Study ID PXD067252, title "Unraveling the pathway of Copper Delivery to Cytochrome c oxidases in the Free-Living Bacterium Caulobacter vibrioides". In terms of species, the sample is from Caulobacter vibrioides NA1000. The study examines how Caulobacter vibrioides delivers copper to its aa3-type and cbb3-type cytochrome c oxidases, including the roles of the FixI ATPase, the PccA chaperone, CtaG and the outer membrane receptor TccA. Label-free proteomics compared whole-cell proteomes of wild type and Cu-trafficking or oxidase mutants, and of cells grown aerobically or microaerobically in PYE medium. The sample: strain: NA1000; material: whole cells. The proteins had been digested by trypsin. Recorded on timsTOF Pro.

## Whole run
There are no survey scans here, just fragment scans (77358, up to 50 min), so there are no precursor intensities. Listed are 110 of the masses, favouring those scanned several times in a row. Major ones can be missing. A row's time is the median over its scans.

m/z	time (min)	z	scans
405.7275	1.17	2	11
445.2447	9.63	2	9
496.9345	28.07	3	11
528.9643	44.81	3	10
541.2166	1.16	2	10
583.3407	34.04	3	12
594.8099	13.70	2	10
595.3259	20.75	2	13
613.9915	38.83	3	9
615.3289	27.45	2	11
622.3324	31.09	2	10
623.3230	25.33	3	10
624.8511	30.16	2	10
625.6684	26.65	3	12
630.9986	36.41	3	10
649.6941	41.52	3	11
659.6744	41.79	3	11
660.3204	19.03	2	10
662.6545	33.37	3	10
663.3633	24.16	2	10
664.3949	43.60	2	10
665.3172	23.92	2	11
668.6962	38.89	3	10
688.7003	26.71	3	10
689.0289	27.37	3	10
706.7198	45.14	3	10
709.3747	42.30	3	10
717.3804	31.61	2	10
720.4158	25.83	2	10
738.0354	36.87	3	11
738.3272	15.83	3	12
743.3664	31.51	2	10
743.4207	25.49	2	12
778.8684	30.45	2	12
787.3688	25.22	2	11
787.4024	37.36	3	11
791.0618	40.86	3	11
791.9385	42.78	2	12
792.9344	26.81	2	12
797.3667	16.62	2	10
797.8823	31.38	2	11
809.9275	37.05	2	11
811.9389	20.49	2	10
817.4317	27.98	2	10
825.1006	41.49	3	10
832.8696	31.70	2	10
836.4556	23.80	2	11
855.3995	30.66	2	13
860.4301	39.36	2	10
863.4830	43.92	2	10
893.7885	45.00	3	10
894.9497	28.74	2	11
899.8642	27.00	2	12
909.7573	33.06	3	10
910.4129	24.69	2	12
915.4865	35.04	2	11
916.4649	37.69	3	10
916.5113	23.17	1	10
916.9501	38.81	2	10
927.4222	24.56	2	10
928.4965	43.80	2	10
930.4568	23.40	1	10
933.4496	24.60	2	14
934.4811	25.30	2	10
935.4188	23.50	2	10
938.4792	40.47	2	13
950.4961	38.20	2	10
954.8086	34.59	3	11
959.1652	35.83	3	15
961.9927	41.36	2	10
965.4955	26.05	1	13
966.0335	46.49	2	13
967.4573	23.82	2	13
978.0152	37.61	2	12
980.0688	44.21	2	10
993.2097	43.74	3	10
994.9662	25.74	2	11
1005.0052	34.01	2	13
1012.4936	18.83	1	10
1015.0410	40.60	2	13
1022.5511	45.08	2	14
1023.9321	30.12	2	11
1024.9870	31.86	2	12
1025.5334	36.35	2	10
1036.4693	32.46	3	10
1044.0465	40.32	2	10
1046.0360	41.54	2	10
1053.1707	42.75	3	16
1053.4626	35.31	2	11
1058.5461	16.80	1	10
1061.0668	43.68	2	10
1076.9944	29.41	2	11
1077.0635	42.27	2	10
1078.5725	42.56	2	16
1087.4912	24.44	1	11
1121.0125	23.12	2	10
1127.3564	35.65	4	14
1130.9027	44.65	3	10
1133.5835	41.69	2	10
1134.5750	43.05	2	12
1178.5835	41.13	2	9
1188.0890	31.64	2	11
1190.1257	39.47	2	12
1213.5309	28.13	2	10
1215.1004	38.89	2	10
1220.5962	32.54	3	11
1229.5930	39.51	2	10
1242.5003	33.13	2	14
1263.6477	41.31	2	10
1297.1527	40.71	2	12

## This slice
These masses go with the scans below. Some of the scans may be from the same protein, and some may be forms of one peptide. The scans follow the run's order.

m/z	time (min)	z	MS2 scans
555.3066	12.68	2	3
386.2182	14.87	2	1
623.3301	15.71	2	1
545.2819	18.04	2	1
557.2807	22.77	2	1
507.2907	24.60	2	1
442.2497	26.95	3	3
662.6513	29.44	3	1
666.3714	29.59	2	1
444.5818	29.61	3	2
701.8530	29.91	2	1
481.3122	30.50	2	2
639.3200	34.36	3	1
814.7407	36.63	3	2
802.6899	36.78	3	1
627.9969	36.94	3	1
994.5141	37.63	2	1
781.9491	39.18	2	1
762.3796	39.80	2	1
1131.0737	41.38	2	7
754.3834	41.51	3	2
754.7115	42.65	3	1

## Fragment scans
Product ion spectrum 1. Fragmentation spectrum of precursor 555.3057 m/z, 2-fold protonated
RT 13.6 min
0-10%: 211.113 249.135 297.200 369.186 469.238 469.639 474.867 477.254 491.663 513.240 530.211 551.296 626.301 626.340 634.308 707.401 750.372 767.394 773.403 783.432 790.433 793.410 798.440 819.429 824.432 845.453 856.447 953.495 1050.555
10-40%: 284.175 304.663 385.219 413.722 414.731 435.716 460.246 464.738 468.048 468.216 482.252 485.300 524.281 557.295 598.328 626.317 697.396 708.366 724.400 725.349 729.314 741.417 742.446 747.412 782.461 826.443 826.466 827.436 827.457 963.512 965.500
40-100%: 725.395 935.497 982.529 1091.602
Peptide: RPDGSLVTHK
Confidence: very high, 99%
Runners-up: nothing close
Identified fragments:
725.395  b7
935.497  y9-18
826.443  b8
741.417  y7
482.252  b9^2
963.512  b9
697.396  a7
385.219  y3
626.317  b6
284.175  y2
304.663  b6-18^2
413.722  b8^2
708.366  b7-17
598.328  a6
724.400  y7-17
369.186  b3
477.254  y9^2
798.440  a8
513.240  b5
856.447  y8
953.495  y9

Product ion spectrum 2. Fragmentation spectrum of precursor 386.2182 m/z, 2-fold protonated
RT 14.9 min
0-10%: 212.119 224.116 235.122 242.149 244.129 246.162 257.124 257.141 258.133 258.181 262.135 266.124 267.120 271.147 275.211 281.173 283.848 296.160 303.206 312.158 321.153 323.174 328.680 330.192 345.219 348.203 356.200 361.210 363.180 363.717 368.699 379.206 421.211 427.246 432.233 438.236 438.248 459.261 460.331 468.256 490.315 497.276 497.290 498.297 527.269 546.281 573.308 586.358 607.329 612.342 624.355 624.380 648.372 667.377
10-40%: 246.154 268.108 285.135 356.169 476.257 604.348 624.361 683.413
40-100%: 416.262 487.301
Peptide: FHAAVAR
Confidence: very high, 99%
Runners-up: nothing close
Identified fragments:
487.301  y5
416.262  y4
285.135  b2
246.154  y2
356.169  b3
607.329  y6-17
624.355  y6
242.149  int. AAV
267.120  b2-18
257.141  a2
379.206  int. HAAV
345.219  y3

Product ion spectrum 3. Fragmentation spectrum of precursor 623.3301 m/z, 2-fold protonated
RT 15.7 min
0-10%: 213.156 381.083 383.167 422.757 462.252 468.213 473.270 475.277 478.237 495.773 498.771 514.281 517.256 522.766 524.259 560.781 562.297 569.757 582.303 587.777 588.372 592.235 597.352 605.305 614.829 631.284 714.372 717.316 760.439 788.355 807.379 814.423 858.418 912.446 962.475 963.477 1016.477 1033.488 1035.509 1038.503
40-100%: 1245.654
Peptide: VIASGDVEGSRR
Confidence: high, 90%
Runners-up: nothing close
Identified fragments:
1245.654  prec
1016.477  y10-17
475.277  y4
614.829  prec-17^2
213.156  b2
517.256  y10^2
858.418  y8-17
1033.488  y10
962.475  y9

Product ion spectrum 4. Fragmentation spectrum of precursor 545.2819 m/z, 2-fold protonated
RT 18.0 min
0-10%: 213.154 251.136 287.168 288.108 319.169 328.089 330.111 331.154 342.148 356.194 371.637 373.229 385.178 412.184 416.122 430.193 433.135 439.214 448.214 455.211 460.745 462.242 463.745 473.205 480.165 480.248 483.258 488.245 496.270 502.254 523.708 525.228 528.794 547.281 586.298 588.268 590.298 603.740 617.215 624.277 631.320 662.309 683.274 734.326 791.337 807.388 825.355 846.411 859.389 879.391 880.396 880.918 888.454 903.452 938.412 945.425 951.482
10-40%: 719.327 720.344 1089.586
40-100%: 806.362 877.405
Peptide: VIASGDVEGSR
Confidence: very high, 99%
Runners-up: nothing close
Identified fragments:
877.405  y9
806.362  y8
719.327  y7
547.281  y5
859.389  y9-18
319.169  y3
430.193  y9-18^2
662.309  y6
448.214  y4

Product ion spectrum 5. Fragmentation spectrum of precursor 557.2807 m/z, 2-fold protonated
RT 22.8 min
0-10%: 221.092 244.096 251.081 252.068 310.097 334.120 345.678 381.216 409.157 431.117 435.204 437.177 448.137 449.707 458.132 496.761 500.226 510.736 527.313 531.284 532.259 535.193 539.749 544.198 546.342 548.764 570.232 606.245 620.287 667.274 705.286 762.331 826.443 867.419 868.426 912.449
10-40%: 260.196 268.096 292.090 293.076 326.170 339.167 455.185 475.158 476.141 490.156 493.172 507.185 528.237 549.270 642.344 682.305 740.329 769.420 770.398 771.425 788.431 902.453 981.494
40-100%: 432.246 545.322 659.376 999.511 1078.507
Peptide: NPDQNIGDLK
Confidence: very high, 99%
Runners-up: nothing close
Identified fragments:
999.511  y9
432.246  y4
545.322  y5
659.376  y6
902.453  y8
260.196  y2
770.398  y7-17
769.420  y7-18
981.494  y9-18
642.344  y6-17
455.185  b4
682.305  b6
437.177  b4-18
527.313  y5-18
548.764  prec-17^2

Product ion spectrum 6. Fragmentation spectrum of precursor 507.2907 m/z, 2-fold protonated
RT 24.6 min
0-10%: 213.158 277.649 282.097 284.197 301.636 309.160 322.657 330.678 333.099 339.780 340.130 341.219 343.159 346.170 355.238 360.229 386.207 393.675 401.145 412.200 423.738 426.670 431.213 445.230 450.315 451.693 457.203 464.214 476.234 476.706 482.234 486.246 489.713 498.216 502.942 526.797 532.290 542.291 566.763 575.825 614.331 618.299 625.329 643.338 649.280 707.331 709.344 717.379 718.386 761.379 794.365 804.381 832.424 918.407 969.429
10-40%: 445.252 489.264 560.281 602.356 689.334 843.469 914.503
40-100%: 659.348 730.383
Peptide: VAIAVDQAAR
Confidence: very high, 99%
Runners-up: nothing close
Identified fragments:
730.383  y7
659.348  y6
843.469  y8
560.281  y5
914.503  y9
445.252  y4
284.197  b3
355.238  b4
343.159  int. VDQ

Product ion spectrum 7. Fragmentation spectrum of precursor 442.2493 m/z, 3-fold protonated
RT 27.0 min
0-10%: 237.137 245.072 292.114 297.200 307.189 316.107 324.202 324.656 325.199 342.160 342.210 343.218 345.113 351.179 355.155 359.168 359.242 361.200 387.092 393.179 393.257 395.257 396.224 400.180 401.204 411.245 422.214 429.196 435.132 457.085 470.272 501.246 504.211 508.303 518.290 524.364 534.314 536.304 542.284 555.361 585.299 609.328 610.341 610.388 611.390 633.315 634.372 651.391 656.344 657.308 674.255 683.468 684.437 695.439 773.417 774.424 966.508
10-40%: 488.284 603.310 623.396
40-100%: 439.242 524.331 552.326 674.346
Peptide: RPANLVADEIAR
Confidence: very high, 99%
Runners-up: nothing close
Identified fragments:
674.346  y6
552.326  b5
524.331  a5
439.242  b4
488.284  y4
603.310  y5
623.396  a6
359.242  y3
651.391  b6
325.199  b3
656.344  y6-18
773.417  y7
470.272  y4-18
342.210  y3-17
411.245  a4
396.224  int. PANL
966.508  b9
422.214  b4-17
307.189  b3-18
585.299  y5-18
634.372  b6-17
429.196  int. ADEI
237.137  b2-17
534.314  b5-18

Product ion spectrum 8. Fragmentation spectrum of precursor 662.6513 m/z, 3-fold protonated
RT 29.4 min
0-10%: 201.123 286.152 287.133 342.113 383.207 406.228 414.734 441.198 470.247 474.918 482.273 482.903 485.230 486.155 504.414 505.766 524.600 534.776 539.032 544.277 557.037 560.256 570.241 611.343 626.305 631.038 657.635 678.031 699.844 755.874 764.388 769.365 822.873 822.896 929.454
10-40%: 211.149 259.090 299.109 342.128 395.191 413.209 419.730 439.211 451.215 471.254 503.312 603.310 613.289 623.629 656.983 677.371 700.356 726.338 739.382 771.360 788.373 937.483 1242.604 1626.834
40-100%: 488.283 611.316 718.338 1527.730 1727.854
Peptide: EETVERPLDQADDLAER
Confidence: very high, 99%
Runners-up: nothing close
Identified fragments:
1727.854  y15
718.338  y6
488.283  y4
1527.730  y13
603.310  y5
1242.604  y11
1626.834  y14
342.128  b3-18
613.289  y11-17^2
259.090  b2
656.983  prec-17^3
395.191  y7^2
771.360  y7-18
471.254  y4-17
726.338  b6-18
201.123  int. TV
699.844  y12^2
626.305  b11-17^2
383.207  int. ERP
482.273  int. VERP
570.241  b5-18
286.152  y2-18
441.198  b4-18
755.874  y13-17^2
764.388  y13^2
287.133  y2-17

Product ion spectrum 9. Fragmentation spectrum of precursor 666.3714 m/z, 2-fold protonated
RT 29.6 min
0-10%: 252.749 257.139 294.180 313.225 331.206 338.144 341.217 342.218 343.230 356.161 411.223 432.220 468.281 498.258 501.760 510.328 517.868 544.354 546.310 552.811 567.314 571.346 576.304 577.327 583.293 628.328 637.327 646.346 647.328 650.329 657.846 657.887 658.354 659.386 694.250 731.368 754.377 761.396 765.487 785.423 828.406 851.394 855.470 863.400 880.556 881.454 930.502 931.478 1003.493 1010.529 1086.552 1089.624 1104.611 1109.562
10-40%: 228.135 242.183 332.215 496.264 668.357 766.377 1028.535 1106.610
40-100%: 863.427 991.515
Peptide: NIIKPEALYDR
Confidence: very high, 99%
Runners-up: nothing close
Identified fragments:
863.427  y7
991.515  y8
496.264  y8^2
766.377  y6
228.135  b2
1104.611  y9
552.811  y9^2
313.225  a3
658.354  prec-17^2+i
432.220  y7^2
657.846  prec-17^2
637.327  y5
411.223  int. PEAL
468.281  int. IKPE
341.217  b3

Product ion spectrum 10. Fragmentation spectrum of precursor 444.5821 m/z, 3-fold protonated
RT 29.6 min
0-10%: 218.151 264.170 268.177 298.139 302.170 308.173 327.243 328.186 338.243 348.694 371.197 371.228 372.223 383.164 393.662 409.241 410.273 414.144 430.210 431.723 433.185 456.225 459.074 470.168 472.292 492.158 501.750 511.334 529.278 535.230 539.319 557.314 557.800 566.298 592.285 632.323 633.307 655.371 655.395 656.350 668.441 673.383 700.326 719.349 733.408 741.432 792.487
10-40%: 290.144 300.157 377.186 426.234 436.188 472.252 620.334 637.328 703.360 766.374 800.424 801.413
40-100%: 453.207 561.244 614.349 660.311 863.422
Same neutral mass as scan 9, at another charge and at about the same time. Recurring here: scan 9's y5, y6 and y7.
Peptide: NIIKPEALYDR
Confidence: very high, 99%
Runners-up: nothing close
Identified fragments:
863.422  y7
453.207  y3
637.328  y5
290.144  y2
766.374  y6
426.234  int. KPEA
298.139  int. PEA

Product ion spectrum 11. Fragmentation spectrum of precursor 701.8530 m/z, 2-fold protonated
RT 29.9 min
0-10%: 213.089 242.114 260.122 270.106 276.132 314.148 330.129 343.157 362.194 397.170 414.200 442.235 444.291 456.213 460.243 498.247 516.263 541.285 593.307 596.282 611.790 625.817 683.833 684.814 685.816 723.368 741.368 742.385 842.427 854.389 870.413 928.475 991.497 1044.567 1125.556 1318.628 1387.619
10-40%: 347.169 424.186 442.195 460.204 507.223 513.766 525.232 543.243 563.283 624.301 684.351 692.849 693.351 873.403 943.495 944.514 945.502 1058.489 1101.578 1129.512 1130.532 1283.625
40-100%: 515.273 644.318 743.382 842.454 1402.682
Peptide: EATGTTVVEPGWR
Confidence: very high, 99%
Runners-up: nothing close
Identified fragments:
743.382  y6
515.273  y4
644.318  y5
842.454  y7
543.243  b6-18
442.195  b5-18
1101.578  y10
943.495  y8
693.351  prec-17^2
692.849  prec-18^2
460.204  b5
513.766  y9-18^2
1044.567  y9
498.247  y4-17
260.122  int. TGT
242.114  int. TGT-18
870.413  b9-18
593.307  y11-17^2
741.368  b8-18

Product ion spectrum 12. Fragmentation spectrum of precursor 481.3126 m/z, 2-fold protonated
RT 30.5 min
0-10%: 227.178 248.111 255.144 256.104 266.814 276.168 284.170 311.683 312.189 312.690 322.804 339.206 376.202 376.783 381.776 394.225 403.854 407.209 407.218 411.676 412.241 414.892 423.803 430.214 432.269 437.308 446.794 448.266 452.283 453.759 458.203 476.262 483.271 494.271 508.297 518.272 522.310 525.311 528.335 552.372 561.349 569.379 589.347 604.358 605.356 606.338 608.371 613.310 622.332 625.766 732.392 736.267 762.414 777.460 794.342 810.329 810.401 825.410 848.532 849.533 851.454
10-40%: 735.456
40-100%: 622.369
Peptide: ILIPLQHK
Confidence: very high, 99%
Runners-up: nothing close
Identified fragments:
622.369  y5
735.456  y6
227.178  b2
508.297  y4-17
311.683  y5^2
437.308  b4
525.311  y4
284.170  y2
476.262  int. PLQH
452.283  int. IPLQ
848.532  y7

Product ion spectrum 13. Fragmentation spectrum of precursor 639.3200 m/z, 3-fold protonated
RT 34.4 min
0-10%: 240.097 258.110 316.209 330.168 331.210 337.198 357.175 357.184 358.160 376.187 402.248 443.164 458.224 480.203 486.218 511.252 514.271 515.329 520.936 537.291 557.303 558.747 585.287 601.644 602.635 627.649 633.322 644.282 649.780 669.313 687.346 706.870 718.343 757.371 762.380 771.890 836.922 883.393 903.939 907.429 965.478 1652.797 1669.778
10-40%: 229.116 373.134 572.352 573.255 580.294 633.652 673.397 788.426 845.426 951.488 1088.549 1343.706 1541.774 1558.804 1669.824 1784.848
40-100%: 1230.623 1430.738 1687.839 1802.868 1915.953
Peptide: LDEQSLAAHYDTGLAGVR
Confidence: very high, 99%
Runners-up: nothing close
Identified fragments:
1802.868  y17
1915.953  prec
1430.738  y14
1687.839  y16
1230.623  y12
1088.549  y10
1558.804  y15
1541.774  y15-17
1343.706  y13
1669.824  y16-18
1784.848  y17-18
788.426  y8
633.652  prec-17^3
951.488  y9
229.116  b2
580.294  y11^2
673.397  y7
573.255  b5
572.352  y6
373.134  int. DEQ
358.160  b3
402.248  y4
965.478  b9
486.218  b4
331.210  y3
330.168  a3
633.322  prec-18^3
458.224  a4
515.329  y5
757.371  b7
669.313  b6-17
240.097  int. EQ-18
337.198  y7^2
706.870  y14-18^2
258.110  int. EQ

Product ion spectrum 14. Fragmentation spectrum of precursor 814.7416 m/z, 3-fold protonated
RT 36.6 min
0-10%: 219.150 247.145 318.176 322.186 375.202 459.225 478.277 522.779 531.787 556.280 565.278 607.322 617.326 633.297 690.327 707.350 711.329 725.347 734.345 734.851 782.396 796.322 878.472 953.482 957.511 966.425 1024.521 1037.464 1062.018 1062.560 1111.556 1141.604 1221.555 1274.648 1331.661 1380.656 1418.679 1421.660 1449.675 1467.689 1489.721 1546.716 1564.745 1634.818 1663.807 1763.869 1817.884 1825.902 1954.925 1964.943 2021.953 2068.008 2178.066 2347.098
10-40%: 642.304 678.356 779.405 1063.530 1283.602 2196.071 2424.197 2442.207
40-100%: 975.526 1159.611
Peptide: FVAGLEGHAAASGDPSPVTAEGVFR
Confidence: very high, 99%
Runners-up: nothing close
Identified fragments:
975.526  y9
1159.611  y11
1283.602  b14
2196.071  y23
779.405  y7
642.304  b14^2
2442.207  prec
678.356  y6
607.322  y5
478.277  y4
878.472  y8
734.851  b16^2+i
1141.604  y11-18
1380.656  b15
1663.807  b18
1418.679  y14
734.345  b16^2
1467.689  b16
1564.745  b17
1274.648  y12
322.186  y2
725.347  b16-18^2
1954.925  y20
1024.521  b11
1449.675  b16-18
953.482  b10
957.511  y9-18
1062.560  y10
2068.008  y21
1489.721  y15
2178.066  y23-18
633.297  b14-18^2
219.150  a2
247.145  b2
556.280  b12^2
1964.943  b21
1817.884  b20-18
1111.556  b12
375.202  b4
522.779  y10-18^2
617.326  b6
531.787  y10^2
1331.661  y13
1825.902  y19
318.176  b3
2021.953  b22
1546.716  b17-18

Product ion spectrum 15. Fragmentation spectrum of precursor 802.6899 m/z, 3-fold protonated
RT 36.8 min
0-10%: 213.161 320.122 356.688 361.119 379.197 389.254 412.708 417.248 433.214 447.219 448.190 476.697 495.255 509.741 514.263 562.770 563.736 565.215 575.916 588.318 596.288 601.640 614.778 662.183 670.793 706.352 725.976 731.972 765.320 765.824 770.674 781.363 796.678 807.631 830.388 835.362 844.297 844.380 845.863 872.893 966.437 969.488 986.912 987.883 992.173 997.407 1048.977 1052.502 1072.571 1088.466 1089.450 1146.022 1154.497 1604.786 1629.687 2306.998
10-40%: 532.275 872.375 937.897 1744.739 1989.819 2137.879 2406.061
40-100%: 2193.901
Peptide: VIGFDMGGTSTDVC(+57.02)HYAGAYER
Confidence: high, 90%
Runners-up: nothing close
Identified fragments:
2193.901  y20
2406.061  prec
872.375  y16^2
1989.819  y18
937.897  y17^2
532.275  b5
389.254  a4
2306.998  y21
1629.687  y14
966.437  y8
213.161  b2
731.972  y20^3
563.736  y9^2
320.122  int. GFD
1088.466  y20-18^2
417.248  b4
835.362  y15-17^2
514.263  b5-18
796.678  prec-18^3
361.119  int. DMGG
670.793  y11^2
986.912  y18-17^2

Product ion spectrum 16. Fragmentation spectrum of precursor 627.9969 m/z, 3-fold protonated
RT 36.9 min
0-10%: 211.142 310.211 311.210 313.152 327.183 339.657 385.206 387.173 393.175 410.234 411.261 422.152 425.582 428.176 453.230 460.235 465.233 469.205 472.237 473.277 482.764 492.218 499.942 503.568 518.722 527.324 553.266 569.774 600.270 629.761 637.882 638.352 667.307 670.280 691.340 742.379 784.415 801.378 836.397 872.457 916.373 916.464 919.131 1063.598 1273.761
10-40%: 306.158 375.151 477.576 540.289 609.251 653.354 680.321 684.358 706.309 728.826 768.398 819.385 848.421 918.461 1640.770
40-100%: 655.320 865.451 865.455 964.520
Peptide: YAGTDTPLVVPLDEHVR
Confidence: very high, 99%
Runners-up: nothing close
Identified fragments:
655.320  y5
865.451  y7
964.520  y8
540.289  y4
768.398  y6
848.421  y7-17
706.309  b7
609.251  b6
375.151  int. GTDT
819.385  b8
918.461  b9
691.340  int. PLDEHV
482.764  y8^2
1063.598  y9
801.378  b8-18
393.175  b4
310.211  int. PLV
411.261  int. TPLV

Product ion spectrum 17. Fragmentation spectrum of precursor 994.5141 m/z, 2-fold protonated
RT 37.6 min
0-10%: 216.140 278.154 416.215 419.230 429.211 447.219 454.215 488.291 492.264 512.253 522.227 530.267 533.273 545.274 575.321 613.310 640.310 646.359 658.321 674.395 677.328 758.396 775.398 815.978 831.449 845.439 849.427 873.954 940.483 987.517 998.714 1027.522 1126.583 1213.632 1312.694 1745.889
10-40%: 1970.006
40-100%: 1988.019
Peptide: EIGFTQVSVSHEVSPLMK
Confidence: very high, 99%
Runners-up: nothing close
Identified fragments:
1988.019  prec
488.291  y4
775.398  b7
575.321  y5
1745.889  y16
1213.632  y11
658.321  b6-18
1027.522  y9
674.395  y6
530.267  b5-18
1126.583  y10
940.483  y8
419.230  a4
1312.694  y12
447.219  b4
429.211  b4-18
278.154  y2
416.215  int. TQVS

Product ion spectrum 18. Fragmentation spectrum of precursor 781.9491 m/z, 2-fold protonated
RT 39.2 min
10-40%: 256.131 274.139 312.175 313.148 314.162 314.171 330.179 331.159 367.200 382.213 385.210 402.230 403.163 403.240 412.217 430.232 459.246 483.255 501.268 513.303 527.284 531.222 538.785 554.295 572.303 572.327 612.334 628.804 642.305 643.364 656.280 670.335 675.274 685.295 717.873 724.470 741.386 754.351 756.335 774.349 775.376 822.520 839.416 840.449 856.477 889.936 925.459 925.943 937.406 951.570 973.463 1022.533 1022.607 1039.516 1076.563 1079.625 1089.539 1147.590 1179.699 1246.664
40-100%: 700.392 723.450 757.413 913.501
Peptide: EALAVGAEVPGPAIIR
Confidence: high, 90%
Runners-up: nothing close
Identified fragments:
723.450  y7
1079.625  y11
385.210  b4
951.570  y9
367.200  b4-18
1022.607  y10
314.171  b3
822.520  y8
840.449  b9
612.334  b7
741.386  b8

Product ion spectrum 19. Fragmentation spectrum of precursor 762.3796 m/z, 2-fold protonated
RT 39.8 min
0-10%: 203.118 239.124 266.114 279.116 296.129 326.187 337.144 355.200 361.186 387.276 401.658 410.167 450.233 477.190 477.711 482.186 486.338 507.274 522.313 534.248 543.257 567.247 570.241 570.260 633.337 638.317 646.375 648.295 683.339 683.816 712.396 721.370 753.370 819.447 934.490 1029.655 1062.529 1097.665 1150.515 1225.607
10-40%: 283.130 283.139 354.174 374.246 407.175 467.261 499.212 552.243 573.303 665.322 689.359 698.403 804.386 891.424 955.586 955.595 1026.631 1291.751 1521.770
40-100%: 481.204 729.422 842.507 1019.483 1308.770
Peptide: LLFMQSN(+0.98)GGLTDAR
Confidence: very high, 98%
Runners-up: nothing close
Identified fragments:
1019.483  y10
891.424  y9
804.386  y8
374.246  b3
689.359  y7
1150.515  y11
753.370  prec-18^2
567.247  y11-17^2
361.186  y3
633.337  b5
1062.529  b10

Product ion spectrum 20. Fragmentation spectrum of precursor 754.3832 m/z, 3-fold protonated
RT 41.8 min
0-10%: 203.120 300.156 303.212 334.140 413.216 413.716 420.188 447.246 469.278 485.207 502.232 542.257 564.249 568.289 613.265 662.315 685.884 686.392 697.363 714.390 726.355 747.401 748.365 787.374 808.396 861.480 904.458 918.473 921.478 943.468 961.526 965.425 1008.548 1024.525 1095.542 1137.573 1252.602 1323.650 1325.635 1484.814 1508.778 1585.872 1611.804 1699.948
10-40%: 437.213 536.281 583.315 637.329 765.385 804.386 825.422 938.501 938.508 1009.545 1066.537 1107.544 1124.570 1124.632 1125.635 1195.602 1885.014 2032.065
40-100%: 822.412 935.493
Peptide: VIAGGANNQLADAMIGQTVFDR
Confidence: very high, 99%
Runners-up: nothing close
Identified fragments:
822.412  y7
935.493  y8
1124.570  b12
1195.602  b13
765.385  y6
637.329  y5
536.281  y4
825.422  b9
1009.545  b11
1066.537  y9
938.508  b10
1107.544  b12-17
583.315  b7
437.213  y3
697.363  b8
808.396  b9-17
921.478  b10-17
1252.602  y11
662.315  y12^2
918.473  y8-17
1323.650  y12
1137.573  y10
469.278  b6
420.188  y3-17
300.156  int. LAD
Probably mixed in: VMFGEITNPQLATITDLDKR (3+, m/z 754.73): y2 303.212, b5 564.249, y6 747.401, y8 961.526, y13 1484.814, y17 1885.014, y18 2032.065

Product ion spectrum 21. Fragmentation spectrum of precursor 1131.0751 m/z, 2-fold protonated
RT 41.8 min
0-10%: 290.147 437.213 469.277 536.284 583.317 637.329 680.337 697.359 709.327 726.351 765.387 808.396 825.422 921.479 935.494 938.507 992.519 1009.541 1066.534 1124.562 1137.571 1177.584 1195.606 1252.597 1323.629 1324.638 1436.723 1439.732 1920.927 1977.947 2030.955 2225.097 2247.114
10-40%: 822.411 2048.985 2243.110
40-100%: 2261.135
Same neutral mass as scan 20, in a different charge state and at about the same time. The peaks in common include that scan's y5, y6, y7, y8, y9, y10, y11 and y12.
Peptide: VIAGGANNQLADAMIGQTVFDR
Confidence: very high, 99%
Runners-up: nothing close
Identified fragments:
2261.135  prec
822.411  y7
2048.985  y20
437.213  y3
637.329  y5
935.494  y8
1977.947  y19
1066.534  y9
938.507  b10
825.422  b9
1252.597  y11
1009.541  b11
1137.571  y10
1124.562  b12
697.359  b8
536.284  y4
921.479  b10-17
583.317  b7
1436.723  y13
765.387  y6
1195.606  b13
1439.732  b15
2030.955  y20-18
1920.927  y18
469.277  b6
808.396  b9-17
992.519  b11-17
290.147  y2
680.337  b8-17
1177.584  b13-18
1323.629  y12

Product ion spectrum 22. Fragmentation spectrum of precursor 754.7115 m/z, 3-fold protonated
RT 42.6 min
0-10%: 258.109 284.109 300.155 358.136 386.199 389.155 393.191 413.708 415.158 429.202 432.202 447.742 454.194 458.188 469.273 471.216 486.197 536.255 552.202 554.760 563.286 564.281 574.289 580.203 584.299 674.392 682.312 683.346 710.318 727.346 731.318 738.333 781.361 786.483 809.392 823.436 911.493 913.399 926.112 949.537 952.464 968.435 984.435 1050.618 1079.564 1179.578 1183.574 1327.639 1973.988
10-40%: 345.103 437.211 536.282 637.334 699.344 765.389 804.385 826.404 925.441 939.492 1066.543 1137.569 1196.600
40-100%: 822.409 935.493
Relative to scan 21, this peptide measures about 0.98 Da heavier. Shared peaks include scan 21's y3, y4, y5, y6, y7, y8, y9 and y10. Moved by the same mass: scan 21's b7 to 584.299, b9 to 826.404, b10 to 939.492, b13 to 1196.600.
Peptide: VIAGGAN(+0.98)NQLADAMIGQTVFDR
Confidence: moderate, 80%
Runners-up: VIAGGANNQ(+0.98)LADAMIGQTVFDR (very low, 5%); VIAGGANN(+0.98)QLADAMIGQTVFDR (very low, 5%)
Positional isomers that this scan does not fully resolve.
Identified fragments (best match):
822.409  y7
935.493  y8
826.404  b9
637.334  y5
939.492  b10
804.385  y7-18
437.211  y3
1196.600  b13
765.389  y6
536.282  y4
1066.543  y9
1137.569  y10
911.493  a10
469.273  b6
809.392  b9-17
952.464  y18-18^2
358.136  int. N(+0.98)NQ
1179.578  b13-17
300.155  int. LAD
584.299  b7
1327.639  b14
471.216  int. N(+0.98)NQL
258.109  int. ADA

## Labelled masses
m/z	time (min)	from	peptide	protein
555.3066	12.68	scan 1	RPDGSLVTHK	N-methylhydantoinase HyuB (A0A0H3C9T9)
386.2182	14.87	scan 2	FHAAVAR	GntR-family transcriptional regulator (A0A0H3CAL5)
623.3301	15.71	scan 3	VIASGDVEGSRR	GntR-family transcriptional regulator (A0A0H3CAL5)
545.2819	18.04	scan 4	VIASGDVEGSR	GntR-family transcriptional regulator (A0A0H3CAL5)
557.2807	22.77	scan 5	NPDQNIGDLK	N-methylhydantoinase HyuB (A0A0H3C9T9)
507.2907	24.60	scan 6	VAIAVDQAAR	N-methylhydantoinase HyuB (A0A0H3C9T9)
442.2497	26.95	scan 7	RPANLVADEIAR	Glutamate dehydrogenase/leucine dehydrogenase (A0A0H3CBC2)
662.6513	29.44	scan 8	EETVERPLDQADDLAER	N-methylhydantoinase HyuB (A0A0H3C9T9)
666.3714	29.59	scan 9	NIIKPEALYDR	N-methylhydantoinase HyuB (A0A0H3C9T9)
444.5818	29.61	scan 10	NIIKPEALYDR	N-methylhydantoinase HyuB (A0A0H3C9T9)
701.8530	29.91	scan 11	EATGTTVVEPGWR	N-methylhydantoinase HyuB (A0A0H3C9T9)
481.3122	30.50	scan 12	ILIPLQHK	GntR-family transcriptional regulator (A0A0H3CAL5)
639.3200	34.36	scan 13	LDEQSLAAHYDTGLAGVR	GntR-family transcriptional regulator (A0A0H3CAL5)
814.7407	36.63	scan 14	FVAGLEGHAAASGDPSPVTAEGVFR	Glutamate dehydrogenase/leucine dehydrogenase (A0A0H3CBC2)
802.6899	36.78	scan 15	VIGFDMGGTSTDVC(+57.02)HYAGAYER	N-methylhydantoinase HyuB (A0A0H3C9T9)
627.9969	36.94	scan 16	YAGTDTPLVVPLDEHVR	N-methylhydantoinase HyuB (A0A0H3C9T9)
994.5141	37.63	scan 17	EIGFTQVSVSHEVSPLMK	N-methylhydantoinase HyuB (A0A0H3C9T9)
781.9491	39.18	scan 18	EALAVGAEVPGPAIIR	N-methylhydantoinase HyuB (A0A0H3C9T9)
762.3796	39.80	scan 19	LLFMQSN(+0.98)GGLTDAR	N-methylhydantoinase HyuB (A0A0H3C9T9)
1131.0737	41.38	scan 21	VIAGGANNQLADAMIGQTVFDR	Glutamate dehydrogenase/leucine dehydrogenase (A0A0H3CBC2)
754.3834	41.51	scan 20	VIAGGANNQLADAMIGQTVFDR	Glutamate dehydrogenase/leucine dehydrogenase (A0A0H3CBC2)
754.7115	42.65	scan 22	VIAGGAN(+0.98)NQLADAMIGQTVFDR (site uncertain)	Glutamate dehydrogenase/leucine dehydrogenase (A0A0H3CBC2)

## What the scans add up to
- Scans 1, 5, 6, 8, 9, 10, 11, 15, 16, 17, 18 and 19: 11 peptides of N-methylhydantoinase HyuB (CCNA_02454, A0A0H3C9T9). These scans cover residues 23-32, 107-117, 178-195, 230-243, 274-295, 490-506, 538-554, 627-655, 861-870 and 934-943 of its 1192 residues.
- Scans 2, 3, 4, 12 and 13: 5 peptides of GntR-family transcriptional regulator (CCNA_02744, A0A0H3CAL5). These scans cover residues 55-72, 158-164, 174-181 and 211-222 of its 238 residues.
- Scans 7, 14, 20, 21 and 22: 3 peptides of Glutamate dehydrogenase/leucine dehydrogenase (CCNA_02164, A0A0H3CBC2). These scans cover residues 132-156, 254-275 and 334-345 of its 353 residues.